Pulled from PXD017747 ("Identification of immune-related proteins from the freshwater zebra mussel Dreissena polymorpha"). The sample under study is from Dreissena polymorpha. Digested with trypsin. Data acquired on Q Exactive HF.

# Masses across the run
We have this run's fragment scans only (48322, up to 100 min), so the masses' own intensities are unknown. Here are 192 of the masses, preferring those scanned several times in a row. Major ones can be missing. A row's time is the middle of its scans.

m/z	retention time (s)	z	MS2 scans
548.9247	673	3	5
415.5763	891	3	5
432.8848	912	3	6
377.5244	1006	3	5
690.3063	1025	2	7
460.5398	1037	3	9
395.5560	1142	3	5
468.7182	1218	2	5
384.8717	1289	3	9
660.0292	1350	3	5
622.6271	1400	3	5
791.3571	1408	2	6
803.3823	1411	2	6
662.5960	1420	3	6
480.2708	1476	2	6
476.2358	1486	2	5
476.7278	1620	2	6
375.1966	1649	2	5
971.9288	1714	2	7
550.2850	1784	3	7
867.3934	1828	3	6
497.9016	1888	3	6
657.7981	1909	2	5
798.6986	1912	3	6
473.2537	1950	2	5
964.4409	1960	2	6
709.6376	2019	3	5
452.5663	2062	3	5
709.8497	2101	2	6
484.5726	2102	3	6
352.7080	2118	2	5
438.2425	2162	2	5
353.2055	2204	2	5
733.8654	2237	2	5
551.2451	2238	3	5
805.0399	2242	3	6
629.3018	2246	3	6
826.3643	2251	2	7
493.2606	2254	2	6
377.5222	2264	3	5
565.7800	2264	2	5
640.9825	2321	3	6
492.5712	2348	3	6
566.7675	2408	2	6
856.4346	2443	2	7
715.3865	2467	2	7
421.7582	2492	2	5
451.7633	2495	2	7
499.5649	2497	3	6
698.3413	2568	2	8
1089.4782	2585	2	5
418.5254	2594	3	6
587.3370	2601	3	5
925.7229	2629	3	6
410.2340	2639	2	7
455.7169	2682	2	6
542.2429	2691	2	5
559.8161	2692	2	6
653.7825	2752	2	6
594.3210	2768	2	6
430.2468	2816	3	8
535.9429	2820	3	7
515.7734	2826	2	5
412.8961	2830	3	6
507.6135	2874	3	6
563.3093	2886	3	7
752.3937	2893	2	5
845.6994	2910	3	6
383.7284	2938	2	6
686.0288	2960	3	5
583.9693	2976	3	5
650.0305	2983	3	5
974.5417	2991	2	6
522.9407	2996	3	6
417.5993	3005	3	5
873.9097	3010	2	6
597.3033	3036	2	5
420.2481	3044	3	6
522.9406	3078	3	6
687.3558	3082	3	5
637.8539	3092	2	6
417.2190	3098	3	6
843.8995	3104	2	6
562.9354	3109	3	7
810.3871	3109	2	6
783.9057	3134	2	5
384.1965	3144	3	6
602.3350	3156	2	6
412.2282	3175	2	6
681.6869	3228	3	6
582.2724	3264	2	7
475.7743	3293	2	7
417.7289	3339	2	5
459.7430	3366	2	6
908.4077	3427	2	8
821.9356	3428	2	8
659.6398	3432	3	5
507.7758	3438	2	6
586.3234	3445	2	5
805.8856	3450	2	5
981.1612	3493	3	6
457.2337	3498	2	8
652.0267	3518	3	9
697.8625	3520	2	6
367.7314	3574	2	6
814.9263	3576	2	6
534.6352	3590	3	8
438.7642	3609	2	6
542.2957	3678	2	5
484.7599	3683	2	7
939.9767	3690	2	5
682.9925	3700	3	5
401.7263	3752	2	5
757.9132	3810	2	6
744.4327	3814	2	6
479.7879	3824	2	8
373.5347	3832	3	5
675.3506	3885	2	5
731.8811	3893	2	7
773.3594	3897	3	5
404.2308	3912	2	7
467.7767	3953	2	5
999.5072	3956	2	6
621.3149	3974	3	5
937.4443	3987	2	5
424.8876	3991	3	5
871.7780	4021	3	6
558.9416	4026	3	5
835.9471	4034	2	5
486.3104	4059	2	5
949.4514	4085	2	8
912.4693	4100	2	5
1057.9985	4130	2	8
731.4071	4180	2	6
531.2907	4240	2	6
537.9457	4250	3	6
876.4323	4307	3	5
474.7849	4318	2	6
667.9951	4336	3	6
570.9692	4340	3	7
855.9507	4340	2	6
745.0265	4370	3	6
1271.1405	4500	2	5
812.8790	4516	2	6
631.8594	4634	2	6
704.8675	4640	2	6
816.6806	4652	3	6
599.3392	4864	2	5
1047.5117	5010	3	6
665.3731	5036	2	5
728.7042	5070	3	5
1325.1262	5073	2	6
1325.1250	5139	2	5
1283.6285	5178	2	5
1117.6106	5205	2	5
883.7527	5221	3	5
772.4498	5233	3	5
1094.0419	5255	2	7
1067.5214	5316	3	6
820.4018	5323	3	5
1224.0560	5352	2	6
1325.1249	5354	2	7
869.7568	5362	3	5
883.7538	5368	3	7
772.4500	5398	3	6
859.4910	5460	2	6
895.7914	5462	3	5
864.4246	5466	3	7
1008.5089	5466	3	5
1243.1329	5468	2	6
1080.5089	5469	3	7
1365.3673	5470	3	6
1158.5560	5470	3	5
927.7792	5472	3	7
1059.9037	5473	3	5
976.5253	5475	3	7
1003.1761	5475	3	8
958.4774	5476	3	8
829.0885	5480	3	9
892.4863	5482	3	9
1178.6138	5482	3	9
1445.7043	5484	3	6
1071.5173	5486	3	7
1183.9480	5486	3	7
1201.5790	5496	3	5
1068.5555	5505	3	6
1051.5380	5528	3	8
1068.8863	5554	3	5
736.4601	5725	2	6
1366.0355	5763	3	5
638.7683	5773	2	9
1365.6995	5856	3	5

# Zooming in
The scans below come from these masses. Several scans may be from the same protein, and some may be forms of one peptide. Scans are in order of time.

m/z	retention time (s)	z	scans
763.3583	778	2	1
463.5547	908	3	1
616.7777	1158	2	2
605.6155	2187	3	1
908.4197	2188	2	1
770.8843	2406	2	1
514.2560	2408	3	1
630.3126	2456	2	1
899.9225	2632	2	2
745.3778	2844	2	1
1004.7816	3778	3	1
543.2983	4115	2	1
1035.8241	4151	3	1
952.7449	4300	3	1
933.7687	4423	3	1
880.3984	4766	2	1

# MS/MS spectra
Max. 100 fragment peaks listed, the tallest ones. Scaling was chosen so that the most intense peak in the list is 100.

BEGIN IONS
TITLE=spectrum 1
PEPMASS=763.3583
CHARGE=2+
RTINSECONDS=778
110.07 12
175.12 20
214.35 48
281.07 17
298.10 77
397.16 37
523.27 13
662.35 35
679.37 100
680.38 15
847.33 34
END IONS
Ion assignments:
mz,ion
175.12,y1 +R
679.37,y5
298.10,b2 +C(+57.02)H
397.16,b3 +V
847.33,b7
662.35,y5-NH3
110.07,imm(H)
Best hit: C(+57.02)HVTYADPNRHR (confidence 90%)

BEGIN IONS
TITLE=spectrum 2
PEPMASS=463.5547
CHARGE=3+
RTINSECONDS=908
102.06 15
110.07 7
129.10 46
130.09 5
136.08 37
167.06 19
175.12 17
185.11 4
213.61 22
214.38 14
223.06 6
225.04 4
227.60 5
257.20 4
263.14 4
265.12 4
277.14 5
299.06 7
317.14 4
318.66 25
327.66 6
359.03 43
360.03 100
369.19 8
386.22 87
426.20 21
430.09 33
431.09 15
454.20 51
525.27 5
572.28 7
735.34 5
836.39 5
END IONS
Ion assignments:
mz,ion
175.12,y1 +R
386.22,y3 +PN
572.28,y5 +AD
735.34,y6 +Y
836.39,y7 +T
317.14,b2 +RC(+57.02)
454.20,b3 +H
227.60,b3²⁺
277.14,b4²⁺ +V
327.66,b5²⁺ +T
369.19,y3-NH3
318.66,b5-H2O²⁺
426.20,a3
265.12,int. TY
110.07,imm(H)
136.08,imm(Y)
Best hit: RC(+57.02)HVTYADPNR (confidence 99%)

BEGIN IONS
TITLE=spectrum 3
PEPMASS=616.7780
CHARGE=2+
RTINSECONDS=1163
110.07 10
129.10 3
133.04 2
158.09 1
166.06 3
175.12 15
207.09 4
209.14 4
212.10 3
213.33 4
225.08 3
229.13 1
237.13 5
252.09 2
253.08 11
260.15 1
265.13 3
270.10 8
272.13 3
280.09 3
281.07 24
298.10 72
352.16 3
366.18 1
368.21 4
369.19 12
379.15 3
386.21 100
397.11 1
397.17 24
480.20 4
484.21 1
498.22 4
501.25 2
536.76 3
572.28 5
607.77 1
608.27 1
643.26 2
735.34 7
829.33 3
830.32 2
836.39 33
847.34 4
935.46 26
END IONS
Against scan 2, the neutral mass is about 156.10 Da lighter. Shared peaks include that scan's y1, y3, y5, y6 and y7. Shifted by that mass: that scan's b3 to 298.10 (b2 here).
Ion assignments:
mz,ion
175.12,y1 +R
386.21,y3 +PN
501.25,y4 +D
572.28,y5 +A
735.34,y6 +Y
836.39,y7 +T
935.46,y8 +V
536.76,y9²⁺ +H
298.10,b2 +C(+57.02)H
397.17,b3 +V
498.22,b4 +T
847.34,b7 +YAD
158.09,y1-NH3
272.13,y2-NH3
368.21,y3-H2O
369.19,y3-NH3
484.21,y4-NH3
280.09,b2-H2O
379.15,b3-H2O
480.20,b4-H2O
643.26,b5-H2O
829.33,b7-H2O
133.04,a1
270.10,a2
607.77,precursor-H2O²⁺
608.27,precursor-NH3²⁺
209.14,int. HV-CO
212.10,int. PN
237.13,int. HV
110.07,imm(H)
Best hit: C(+57.02)HVTYADPNR (confidence 99%)

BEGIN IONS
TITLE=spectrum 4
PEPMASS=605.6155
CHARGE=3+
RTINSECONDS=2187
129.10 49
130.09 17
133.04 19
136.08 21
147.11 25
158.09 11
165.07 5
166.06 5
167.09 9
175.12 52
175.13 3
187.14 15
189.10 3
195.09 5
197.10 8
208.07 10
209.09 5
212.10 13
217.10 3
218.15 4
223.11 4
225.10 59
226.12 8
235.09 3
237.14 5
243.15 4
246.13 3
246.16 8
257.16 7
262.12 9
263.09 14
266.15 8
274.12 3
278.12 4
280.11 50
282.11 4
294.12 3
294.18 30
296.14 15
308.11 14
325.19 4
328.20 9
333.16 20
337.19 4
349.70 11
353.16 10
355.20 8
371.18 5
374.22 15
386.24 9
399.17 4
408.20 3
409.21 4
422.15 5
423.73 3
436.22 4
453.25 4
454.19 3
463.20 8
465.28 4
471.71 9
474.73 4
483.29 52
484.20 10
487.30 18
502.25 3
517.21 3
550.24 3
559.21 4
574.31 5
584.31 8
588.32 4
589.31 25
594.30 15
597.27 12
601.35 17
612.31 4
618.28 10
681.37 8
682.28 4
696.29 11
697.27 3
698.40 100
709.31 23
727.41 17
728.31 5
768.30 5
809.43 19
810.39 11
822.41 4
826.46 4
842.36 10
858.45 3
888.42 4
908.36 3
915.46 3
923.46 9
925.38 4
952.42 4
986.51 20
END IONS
Ion assignments:
mz,ion
175.12,y1 +R
246.16,y2 +A
374.22,y3 +Q
487.30,y4 +L
601.35,y5 +N
698.40,y6 +P
349.70,y6²⁺
826.46,y7 +Q
308.11,b2 +C(+57.02)F
422.15,b3 +N
550.24,b4 +K
842.36,b6 +YE
158.09,y1-NH3
584.31,y5-NH3
681.37,y6-NH3
809.43,y7-NH3
696.29,b5-NH3
925.38,b7-CH4SO
133.04,a1
280.11,a2
325.19,int. PNL
453.25,int. QPNL
136.08,imm(Y)
Best hit: C(+57.02)FNKYEM(+15.99)QPNLQAR (confidence 99%)
Probable second peptide in the scan: SHAGMPFPPAAK (2+, m/z 605.81): y1 147.11, y2 218.15, b2 225.10, b3 296.14, b4 353.16, y4 386.24, y5 483.29, b5 484.20, y7 727.41, y8 858.45, y10 986.51

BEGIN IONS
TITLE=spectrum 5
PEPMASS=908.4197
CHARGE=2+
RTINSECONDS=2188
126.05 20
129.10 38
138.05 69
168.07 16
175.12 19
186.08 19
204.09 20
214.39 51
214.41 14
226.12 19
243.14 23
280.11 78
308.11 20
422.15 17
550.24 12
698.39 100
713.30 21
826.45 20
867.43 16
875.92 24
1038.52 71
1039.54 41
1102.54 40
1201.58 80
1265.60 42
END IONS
Ion assignments:
mz,ion
175.12,y1 +R
698.39,y6
826.45,y7 +Q
1102.54,y9 +EM(+15.99)
1265.60,y10 +Y
308.11,b2 +C(+57.02)F
422.15,b3 +N
550.24,b4 +K
713.30,b5 +Y
280.11,a2
875.92,precursor-CH4SO²⁺
226.12,int. QP
243.14,int. NK
Best hit: C(+57.02)FNKYEM(+15.99)QPNLQAR picked at isotope +1 (confidence 99%)

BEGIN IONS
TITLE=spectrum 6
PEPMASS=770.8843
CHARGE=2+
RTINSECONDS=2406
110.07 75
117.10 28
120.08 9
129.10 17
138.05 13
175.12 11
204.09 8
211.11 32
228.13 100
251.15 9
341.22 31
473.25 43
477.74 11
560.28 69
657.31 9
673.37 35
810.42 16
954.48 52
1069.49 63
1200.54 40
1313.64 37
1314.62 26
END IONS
Ion assignments:
mz,ion
175.12,y1 +R
473.25,y4 +PNS
560.28,y5 +S
673.37,y6 +I
810.42,y7 +H
954.48,y9 +GS
477.74,y9²⁺
1069.49,y10 +D
1200.54,y11 +M
1313.64,y12 +L
657.31,y12²⁺
228.13,b2 +VQ
341.22,b3 +L
211.11,b2-NH3
110.07,imm(H)
Best hit: VQLMDGSHISPNSR (confidence 99%)

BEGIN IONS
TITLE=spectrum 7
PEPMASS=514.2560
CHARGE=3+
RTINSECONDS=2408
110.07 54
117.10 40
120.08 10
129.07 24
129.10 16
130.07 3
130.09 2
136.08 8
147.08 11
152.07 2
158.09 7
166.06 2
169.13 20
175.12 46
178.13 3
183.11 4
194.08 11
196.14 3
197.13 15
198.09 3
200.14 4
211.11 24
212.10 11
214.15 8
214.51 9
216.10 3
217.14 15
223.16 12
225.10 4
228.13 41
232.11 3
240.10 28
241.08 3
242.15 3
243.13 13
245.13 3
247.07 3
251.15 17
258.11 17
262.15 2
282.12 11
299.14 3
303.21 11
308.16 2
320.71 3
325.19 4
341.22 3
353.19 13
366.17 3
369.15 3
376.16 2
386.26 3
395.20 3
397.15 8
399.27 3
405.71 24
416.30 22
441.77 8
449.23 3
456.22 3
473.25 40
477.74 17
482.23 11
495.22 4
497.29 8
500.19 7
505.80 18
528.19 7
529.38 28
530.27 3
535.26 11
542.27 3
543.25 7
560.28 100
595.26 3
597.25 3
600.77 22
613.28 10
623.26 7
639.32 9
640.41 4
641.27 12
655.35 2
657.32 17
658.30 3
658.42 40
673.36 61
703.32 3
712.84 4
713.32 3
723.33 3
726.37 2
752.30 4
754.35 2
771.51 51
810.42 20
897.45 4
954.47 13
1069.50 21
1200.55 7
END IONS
Same neutral mass as scan 6, at another charge and at about the same time. Recurring here: that scan's y5, y6, y7, y9, y9²⁺, y10, y11 and y12²⁺.
Ion assignments:
mz,ion
175.12,y1 +R
262.15,y2 +S
473.25,y4 +PN
560.28,y5 +S
673.36,y6 +I
810.42,y7 +H
405.71,y7²⁺
897.45,y8 +S
449.23,y8²⁺
954.47,y9 +G
477.74,y9²⁺
1069.50,y10 +D
535.26,y10²⁺
1200.55,y11 +M
600.77,y11²⁺
657.32,y12²⁺ +L
228.13,b2 +VQ
341.22,b3 +L
158.09,y1-NH3
245.13,y2-NH3
456.22,y4-NH3
542.27,y5-H2O
543.25,y5-NH3
655.35,y6-H2O
712.84,y13-NH3²⁺
211.11,b2-NH3
713.32,b7-H2O
200.14,a2
212.10,int. PN
214.15,int. QL-CO
223.16,int. HI-CO
225.10,int. SH
242.15,int. QL
247.07,int. MD
251.15,int. HI
282.12,int. GSH
299.14,int. SPN
395.20,int. GSHI
397.15,int. DGSH
110.07,imm(H)
Best hit: VQLMDGSHISPNSR (confidence 99%)

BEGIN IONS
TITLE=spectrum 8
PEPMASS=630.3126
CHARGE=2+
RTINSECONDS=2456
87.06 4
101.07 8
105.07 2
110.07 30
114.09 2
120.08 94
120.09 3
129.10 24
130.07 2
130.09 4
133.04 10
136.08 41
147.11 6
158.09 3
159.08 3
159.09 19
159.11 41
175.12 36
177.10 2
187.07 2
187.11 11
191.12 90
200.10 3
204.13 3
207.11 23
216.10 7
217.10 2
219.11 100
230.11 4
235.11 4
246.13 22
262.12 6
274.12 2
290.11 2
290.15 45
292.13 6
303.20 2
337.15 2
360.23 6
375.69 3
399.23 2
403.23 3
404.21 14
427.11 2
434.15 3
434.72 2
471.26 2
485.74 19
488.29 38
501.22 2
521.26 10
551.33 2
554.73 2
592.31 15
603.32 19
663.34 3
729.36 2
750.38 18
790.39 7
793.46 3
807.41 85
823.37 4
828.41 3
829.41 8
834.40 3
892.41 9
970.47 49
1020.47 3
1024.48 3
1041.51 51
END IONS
Ion assignments:
mz,ion
175.12,y1 +R
360.23,y3 +GK
488.29,y4 +Q
603.32,y5 +D
750.38,y6 +F
375.69,y6²⁺
807.41,y7 +G
404.21,y7²⁺
970.47,y8 +Y
485.74,y8²⁺
1041.51,y9 +A
521.26,y9²⁺
219.11,b2 +AF
290.15,b3 +A
158.09,y1-NH3
471.26,y4-NH3
790.39,y7-NH3
1024.48,y9-NH3
191.12,a2
207.11,int. AY-CO
235.11,int. AY
292.13,int. AYG
101.07,imm(Q)
120.08,imm(F)
136.08,imm(Y)
Best hit: AFAYGFDQGKR (confidence 99%)

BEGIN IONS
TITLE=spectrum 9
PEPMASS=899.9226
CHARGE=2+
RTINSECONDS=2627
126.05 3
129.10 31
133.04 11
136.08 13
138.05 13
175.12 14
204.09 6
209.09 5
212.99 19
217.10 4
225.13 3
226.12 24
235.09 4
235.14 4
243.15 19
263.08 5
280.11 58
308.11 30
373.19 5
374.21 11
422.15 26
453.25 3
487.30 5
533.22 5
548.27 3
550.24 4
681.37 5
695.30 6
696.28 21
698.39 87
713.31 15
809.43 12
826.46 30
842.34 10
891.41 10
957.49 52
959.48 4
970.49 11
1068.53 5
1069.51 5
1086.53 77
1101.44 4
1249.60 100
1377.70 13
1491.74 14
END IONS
Compared with scan 4, the neutral mass is about 15.99 Da lighter. The peaks in common include scan 4's b3, b4, b6, y1, y3, y4, y6 and y7.
Ion assignments:
mz,ion
175.12,y1 +R
374.21,y3 +QA
487.30,y4 +L
698.39,y6 +PN
826.46,y7 +Q
957.49,y8 +M
1086.53,y9 +E
1249.60,y10 +Y
1377.70,y11 +K
1491.74,y12 +N
308.11,b2 +C(+57.02)F
422.15,b3 +N
550.24,b4 +K
713.31,b5 +Y
842.34,b6 +E
1101.44,b8 +MQ
681.37,y6-NH3
809.43,y7-NH3
1068.53,y9-H2O
1069.51,y9-NH3
533.22,b4-NH3
695.30,b5-H2O
696.28,b5-NH3
133.04,a1
280.11,a2
891.41,precursor-NH3²⁺
226.12,int. QP
243.15,int. NK
136.08,imm(Y)
Best hit: C(+57.02)FNKYEMQPNLQAR (confidence 99%)

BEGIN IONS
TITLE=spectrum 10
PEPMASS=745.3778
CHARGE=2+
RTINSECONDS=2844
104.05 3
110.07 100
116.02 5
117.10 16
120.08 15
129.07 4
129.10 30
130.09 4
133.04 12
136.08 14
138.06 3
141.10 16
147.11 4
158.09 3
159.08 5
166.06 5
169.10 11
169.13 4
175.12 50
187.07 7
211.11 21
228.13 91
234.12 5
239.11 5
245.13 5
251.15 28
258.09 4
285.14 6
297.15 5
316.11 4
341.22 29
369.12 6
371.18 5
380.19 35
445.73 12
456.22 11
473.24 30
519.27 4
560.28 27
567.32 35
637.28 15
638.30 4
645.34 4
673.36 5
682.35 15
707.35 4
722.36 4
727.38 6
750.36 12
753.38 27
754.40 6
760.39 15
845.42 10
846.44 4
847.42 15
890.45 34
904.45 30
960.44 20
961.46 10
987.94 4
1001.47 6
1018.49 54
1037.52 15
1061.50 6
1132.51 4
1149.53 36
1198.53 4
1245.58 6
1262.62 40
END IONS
Ion assignments:
mz,ion
175.12,y1 +R
473.24,y4 +PNS
560.28,y5 +S
673.36,y6 +I
760.39,y7 +S
847.42,y8 +S
904.45,y9 +G
1018.49,y10 +N
1149.53,y11 +M
1262.62,y12 +L
228.13,b2 +VQ
341.22,b3 +L
158.09,y1-NH3
456.22,y4-NH3
1001.47,y10-NH3
1132.51,y11-NH3
1245.58,y12-NH3
211.11,b2-NH3
245.13,int. LM
104.05,imm(M)
Best hit: VQLMNGSSISPNSR (confidence 99%)

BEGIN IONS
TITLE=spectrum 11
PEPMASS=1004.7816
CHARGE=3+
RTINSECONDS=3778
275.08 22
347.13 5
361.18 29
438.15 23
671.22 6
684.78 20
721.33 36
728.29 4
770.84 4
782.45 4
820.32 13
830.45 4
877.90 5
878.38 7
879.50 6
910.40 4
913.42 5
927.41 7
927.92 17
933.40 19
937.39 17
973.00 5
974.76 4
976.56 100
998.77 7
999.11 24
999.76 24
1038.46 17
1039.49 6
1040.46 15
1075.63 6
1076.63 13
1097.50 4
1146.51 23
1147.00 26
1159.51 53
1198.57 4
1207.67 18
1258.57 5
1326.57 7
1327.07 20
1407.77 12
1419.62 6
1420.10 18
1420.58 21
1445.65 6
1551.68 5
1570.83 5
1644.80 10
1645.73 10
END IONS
Ion assignments:
mz,ion
361.18,y3 +ADR
820.32,y7
933.40,y8 +L
1159.51,y10 +PE
1258.57,y11 +V
1644.80,y14 +SIW
1038.46,y17²⁺ +C(+57.02)RD
1146.51,y19²⁺ +SE
721.33,b6
937.39,b8 +SE
684.78,b11²⁺ +C(+57.02)RD
728.29,b12²⁺ +S
877.90,b14²⁺ +IW
927.41,b15²⁺ +V
1040.46,b17²⁺ +PE
1326.57,b22²⁺
1419.62,b24²⁺ +AD
1420.10,y24-NH3²⁺
1551.68,b13-NH3
998.77,precursor-H2O³⁺
999.11,precursor-NH3³⁺
1327.07,b22²⁺ M+1
Best hit: RTQGYDSEC(+57.02)RDSIWVPELPSC(+57.02)DADR (confidence 90%)

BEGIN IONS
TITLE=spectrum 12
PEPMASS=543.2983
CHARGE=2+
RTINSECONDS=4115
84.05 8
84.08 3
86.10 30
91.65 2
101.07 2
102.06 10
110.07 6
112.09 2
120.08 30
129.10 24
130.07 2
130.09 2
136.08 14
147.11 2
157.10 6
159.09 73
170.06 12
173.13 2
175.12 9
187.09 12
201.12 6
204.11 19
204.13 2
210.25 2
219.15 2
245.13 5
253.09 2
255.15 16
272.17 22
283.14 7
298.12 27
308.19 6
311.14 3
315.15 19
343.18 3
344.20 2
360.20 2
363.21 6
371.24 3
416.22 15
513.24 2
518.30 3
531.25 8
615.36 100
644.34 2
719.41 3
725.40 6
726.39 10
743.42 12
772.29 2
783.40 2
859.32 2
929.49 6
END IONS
Ion assignments:
mz,ion
175.12,y1 +R
272.17,y2 +P
371.24,y3 +V
518.30,y4 +F
615.36,y5 +P
308.19,y5²⁺
743.42,y6 +Q
929.49,y7 +W
157.10,b2 +GV
343.18,b3 +W
255.15,y2-NH3
726.39,y6-NH3
129.10,a2
245.13,int. PF
315.15,int. WQ
344.20,int. PFV
84.05,imm(Q-NH3)
101.07,imm(Q)
112.09,imm(R-NH3)
120.08,imm(F)
159.09,imm(W)
Best hit: GVWQPFVPR (confidence 99%)

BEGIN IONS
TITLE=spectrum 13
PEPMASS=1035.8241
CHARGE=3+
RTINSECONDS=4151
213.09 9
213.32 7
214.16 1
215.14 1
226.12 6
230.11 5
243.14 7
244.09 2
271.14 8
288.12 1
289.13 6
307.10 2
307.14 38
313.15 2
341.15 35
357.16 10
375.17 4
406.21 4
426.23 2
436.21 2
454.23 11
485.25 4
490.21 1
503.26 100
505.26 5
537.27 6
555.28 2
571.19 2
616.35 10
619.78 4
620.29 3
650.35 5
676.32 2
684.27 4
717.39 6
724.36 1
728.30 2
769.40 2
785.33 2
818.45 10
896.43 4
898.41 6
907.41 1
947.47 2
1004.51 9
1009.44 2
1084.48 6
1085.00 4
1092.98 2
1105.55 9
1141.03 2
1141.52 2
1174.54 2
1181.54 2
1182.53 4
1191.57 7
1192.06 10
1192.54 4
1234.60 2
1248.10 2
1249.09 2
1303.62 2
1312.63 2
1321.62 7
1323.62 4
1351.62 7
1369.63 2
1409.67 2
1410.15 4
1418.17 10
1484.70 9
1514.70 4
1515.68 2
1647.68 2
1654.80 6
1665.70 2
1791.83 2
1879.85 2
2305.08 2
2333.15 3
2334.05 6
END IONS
Ion assignments: no assignments
Best hit: unidentified

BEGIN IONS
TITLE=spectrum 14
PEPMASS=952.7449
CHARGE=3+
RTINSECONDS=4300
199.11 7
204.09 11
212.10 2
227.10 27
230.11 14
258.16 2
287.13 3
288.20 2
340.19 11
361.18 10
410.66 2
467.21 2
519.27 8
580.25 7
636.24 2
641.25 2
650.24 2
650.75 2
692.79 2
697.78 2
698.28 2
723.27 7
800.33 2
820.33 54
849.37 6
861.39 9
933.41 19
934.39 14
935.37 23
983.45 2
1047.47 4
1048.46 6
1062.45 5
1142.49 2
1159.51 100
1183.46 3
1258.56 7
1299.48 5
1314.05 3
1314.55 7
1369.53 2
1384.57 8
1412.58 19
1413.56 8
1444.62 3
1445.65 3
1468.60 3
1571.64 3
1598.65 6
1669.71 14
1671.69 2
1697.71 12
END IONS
Compared with scan 11, the neutral mass is about 156.11 Da lighter. The peaks in common include that scan's y3, y7, y8, y10 and y11. Shifted by that mass, divided by the ion's charge: scan 11's b12²⁺ to 650.24 (b11²⁺ here), b15²⁺ to 849.37 (b14²⁺ here).
Ion assignments:
mz,ion
361.18,y3 +ADR
636.24,y5 +C(+57.02)D
723.27,y6 +S
820.33,y7 +P
410.66,y7²⁺
933.41,y8 +L
467.21,y8²⁺
1062.45,y9 +E
1159.51,y10 +P
580.25,y10²⁺
1258.56,y11 +V
1314.05,y22²⁺
230.11,b2 +TQ
287.13,b3 +G
1299.48,b11
650.24,b11²⁺
1412.58,b12 +I
1598.65,b13 +W
1697.71,b14 +V
849.37,b14²⁺
1142.49,y10-NH3
212.10,b2-H2O
641.25,b11-H2O²⁺
697.78,b12-H2O²⁺
698.28,b12-NH3²⁺
1384.57,a12
1669.71,a14
199.11,int. PE-CO
227.10,int. PE
340.19,int. PEL
650.75,b11²⁺ M+1
1314.55,y22²⁺ M+1
Best hit: TQGYDSEC(+57.02)RDSIWVPELPSC(+57.02)DADR (confidence 99%)

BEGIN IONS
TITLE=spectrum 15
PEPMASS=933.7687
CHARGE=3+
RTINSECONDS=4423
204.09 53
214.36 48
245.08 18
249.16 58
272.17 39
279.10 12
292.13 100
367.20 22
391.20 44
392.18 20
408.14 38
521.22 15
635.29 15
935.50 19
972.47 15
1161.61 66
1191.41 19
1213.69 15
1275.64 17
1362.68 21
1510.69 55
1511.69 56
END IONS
Ion assignments:
mz,ion
367.20,y3 +YGK
635.29,y5 +MH
972.47,y8 +HSI
1510.69,y12
392.18,b3 +IYD
521.22,b4 +E
249.16,a2
408.14,int. YDE
1511.69,y12 M+1
Best hit: IYDEYLDFTKPYDYHSIMHYGK picked at isotope +1 (confidence 90%)

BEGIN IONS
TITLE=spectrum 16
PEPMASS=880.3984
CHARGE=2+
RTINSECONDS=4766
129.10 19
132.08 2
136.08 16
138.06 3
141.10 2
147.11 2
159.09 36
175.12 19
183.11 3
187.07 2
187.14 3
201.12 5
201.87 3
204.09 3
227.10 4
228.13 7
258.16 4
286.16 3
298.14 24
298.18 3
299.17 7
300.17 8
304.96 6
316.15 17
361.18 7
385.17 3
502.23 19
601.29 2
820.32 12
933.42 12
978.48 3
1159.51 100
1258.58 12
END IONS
Compared with scan 14, this peptide measures about 1096.43 Da lighter. The peaks in common include that scan's y3, y7, y10 and y11. Shifted by that mass: that scan's b12 to 316.15 (b3 here), b13 to 502.23 (b4 here).
Ion assignments:
mz,ion
175.12,y1 +R
361.18,y3 +AD
820.32,y7
1159.51,y10 +PEL
1258.58,y11 +V
316.15,b3 +DSI
502.23,b4 +W
601.29,b5 +V
298.14,b3-H2O
183.11,int. SI-H2O
187.07,int. DA
201.12,int. SI
227.10,int. PE
258.16,int. WV-CO
286.16,int. WV
298.18,int. LPS
300.17,int. IW
159.09,imm(W)
Best hit: DSIWVPELPSC(+57.02)DADR (confidence 99%)

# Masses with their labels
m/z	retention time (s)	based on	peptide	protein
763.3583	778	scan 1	C(+57.02)HVTYADPNRHR	Metalloendopeptidase (A0A9D4FCS7)
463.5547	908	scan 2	RC(+57.02)HVTYADPNR	Metalloendopeptidase (A0A9D4FCS7)
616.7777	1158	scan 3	C(+57.02)HVTYADPNR	Metalloendopeptidase (A0A9D4FCS7)
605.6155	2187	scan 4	C(+57.02)FNKYEM(+15.99)QPNLQAR	a variant or close relative of Metalloendopeptidase (A0A9D4FCS7)
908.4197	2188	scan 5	C(+57.02)FNKYEM(+15.99)QPNLQAR picked at isotope +1	a variant or close relative of Metalloendopeptidase (A0A9D4FCS7)
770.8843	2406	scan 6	VQLMDGSHISPNSR	a variant or close relative of Metalloendopeptidase (A0A9D4FCS7)
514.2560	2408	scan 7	VQLMDGSHISPNSR	a variant or close relative of Metalloendopeptidase (A0A9D4FCS7)
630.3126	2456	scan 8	AFAYGFDQGKR	Metalloendopeptidase (A0A9D4FCS7)
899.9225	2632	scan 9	C(+57.02)FNKYEMQPNLQAR	a variant or close relative of Metalloendopeptidase (A0A9D4FCS7)
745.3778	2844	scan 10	VQLMNGSSISPNSR	Metalloendopeptidase (A0A9D4FCS7)
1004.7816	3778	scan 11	RTQGYDSEC(+57.02)RDSIWVPELPSC(+57.02)DADR	a variant or close relative of Metalloendopeptidase (A0A9D4FCS7)
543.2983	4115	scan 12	GVWQPFVPR	a variant or close relative of Metalloendopeptidase (A0A9D4FCS7)
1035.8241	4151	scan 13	unlabelled	-
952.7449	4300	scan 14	TQGYDSEC(+57.02)RDSIWVPELPSC(+57.02)DADR	a variant or close relative of Metalloendopeptidase (A0A9D4FCS7)
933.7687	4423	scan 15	IYDEYLDFTKPYDYHSIMHYGK picked at isotope +1	Metalloendopeptidase (A0A9D4FCS7)
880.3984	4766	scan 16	DSIWVPELPSC(+57.02)DADR	a variant or close relative of Metalloendopeptidase (A0A9D4FCS7)

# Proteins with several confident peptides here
- Scans 1, 2, 3, 4, 5, 6, 7, 8, 9, 10, 11, 12, 14, 15 and 16: 12 peptides of Metalloendopeptidase (DPMN_149958, A0A9D4FCS7) or of its close relatives.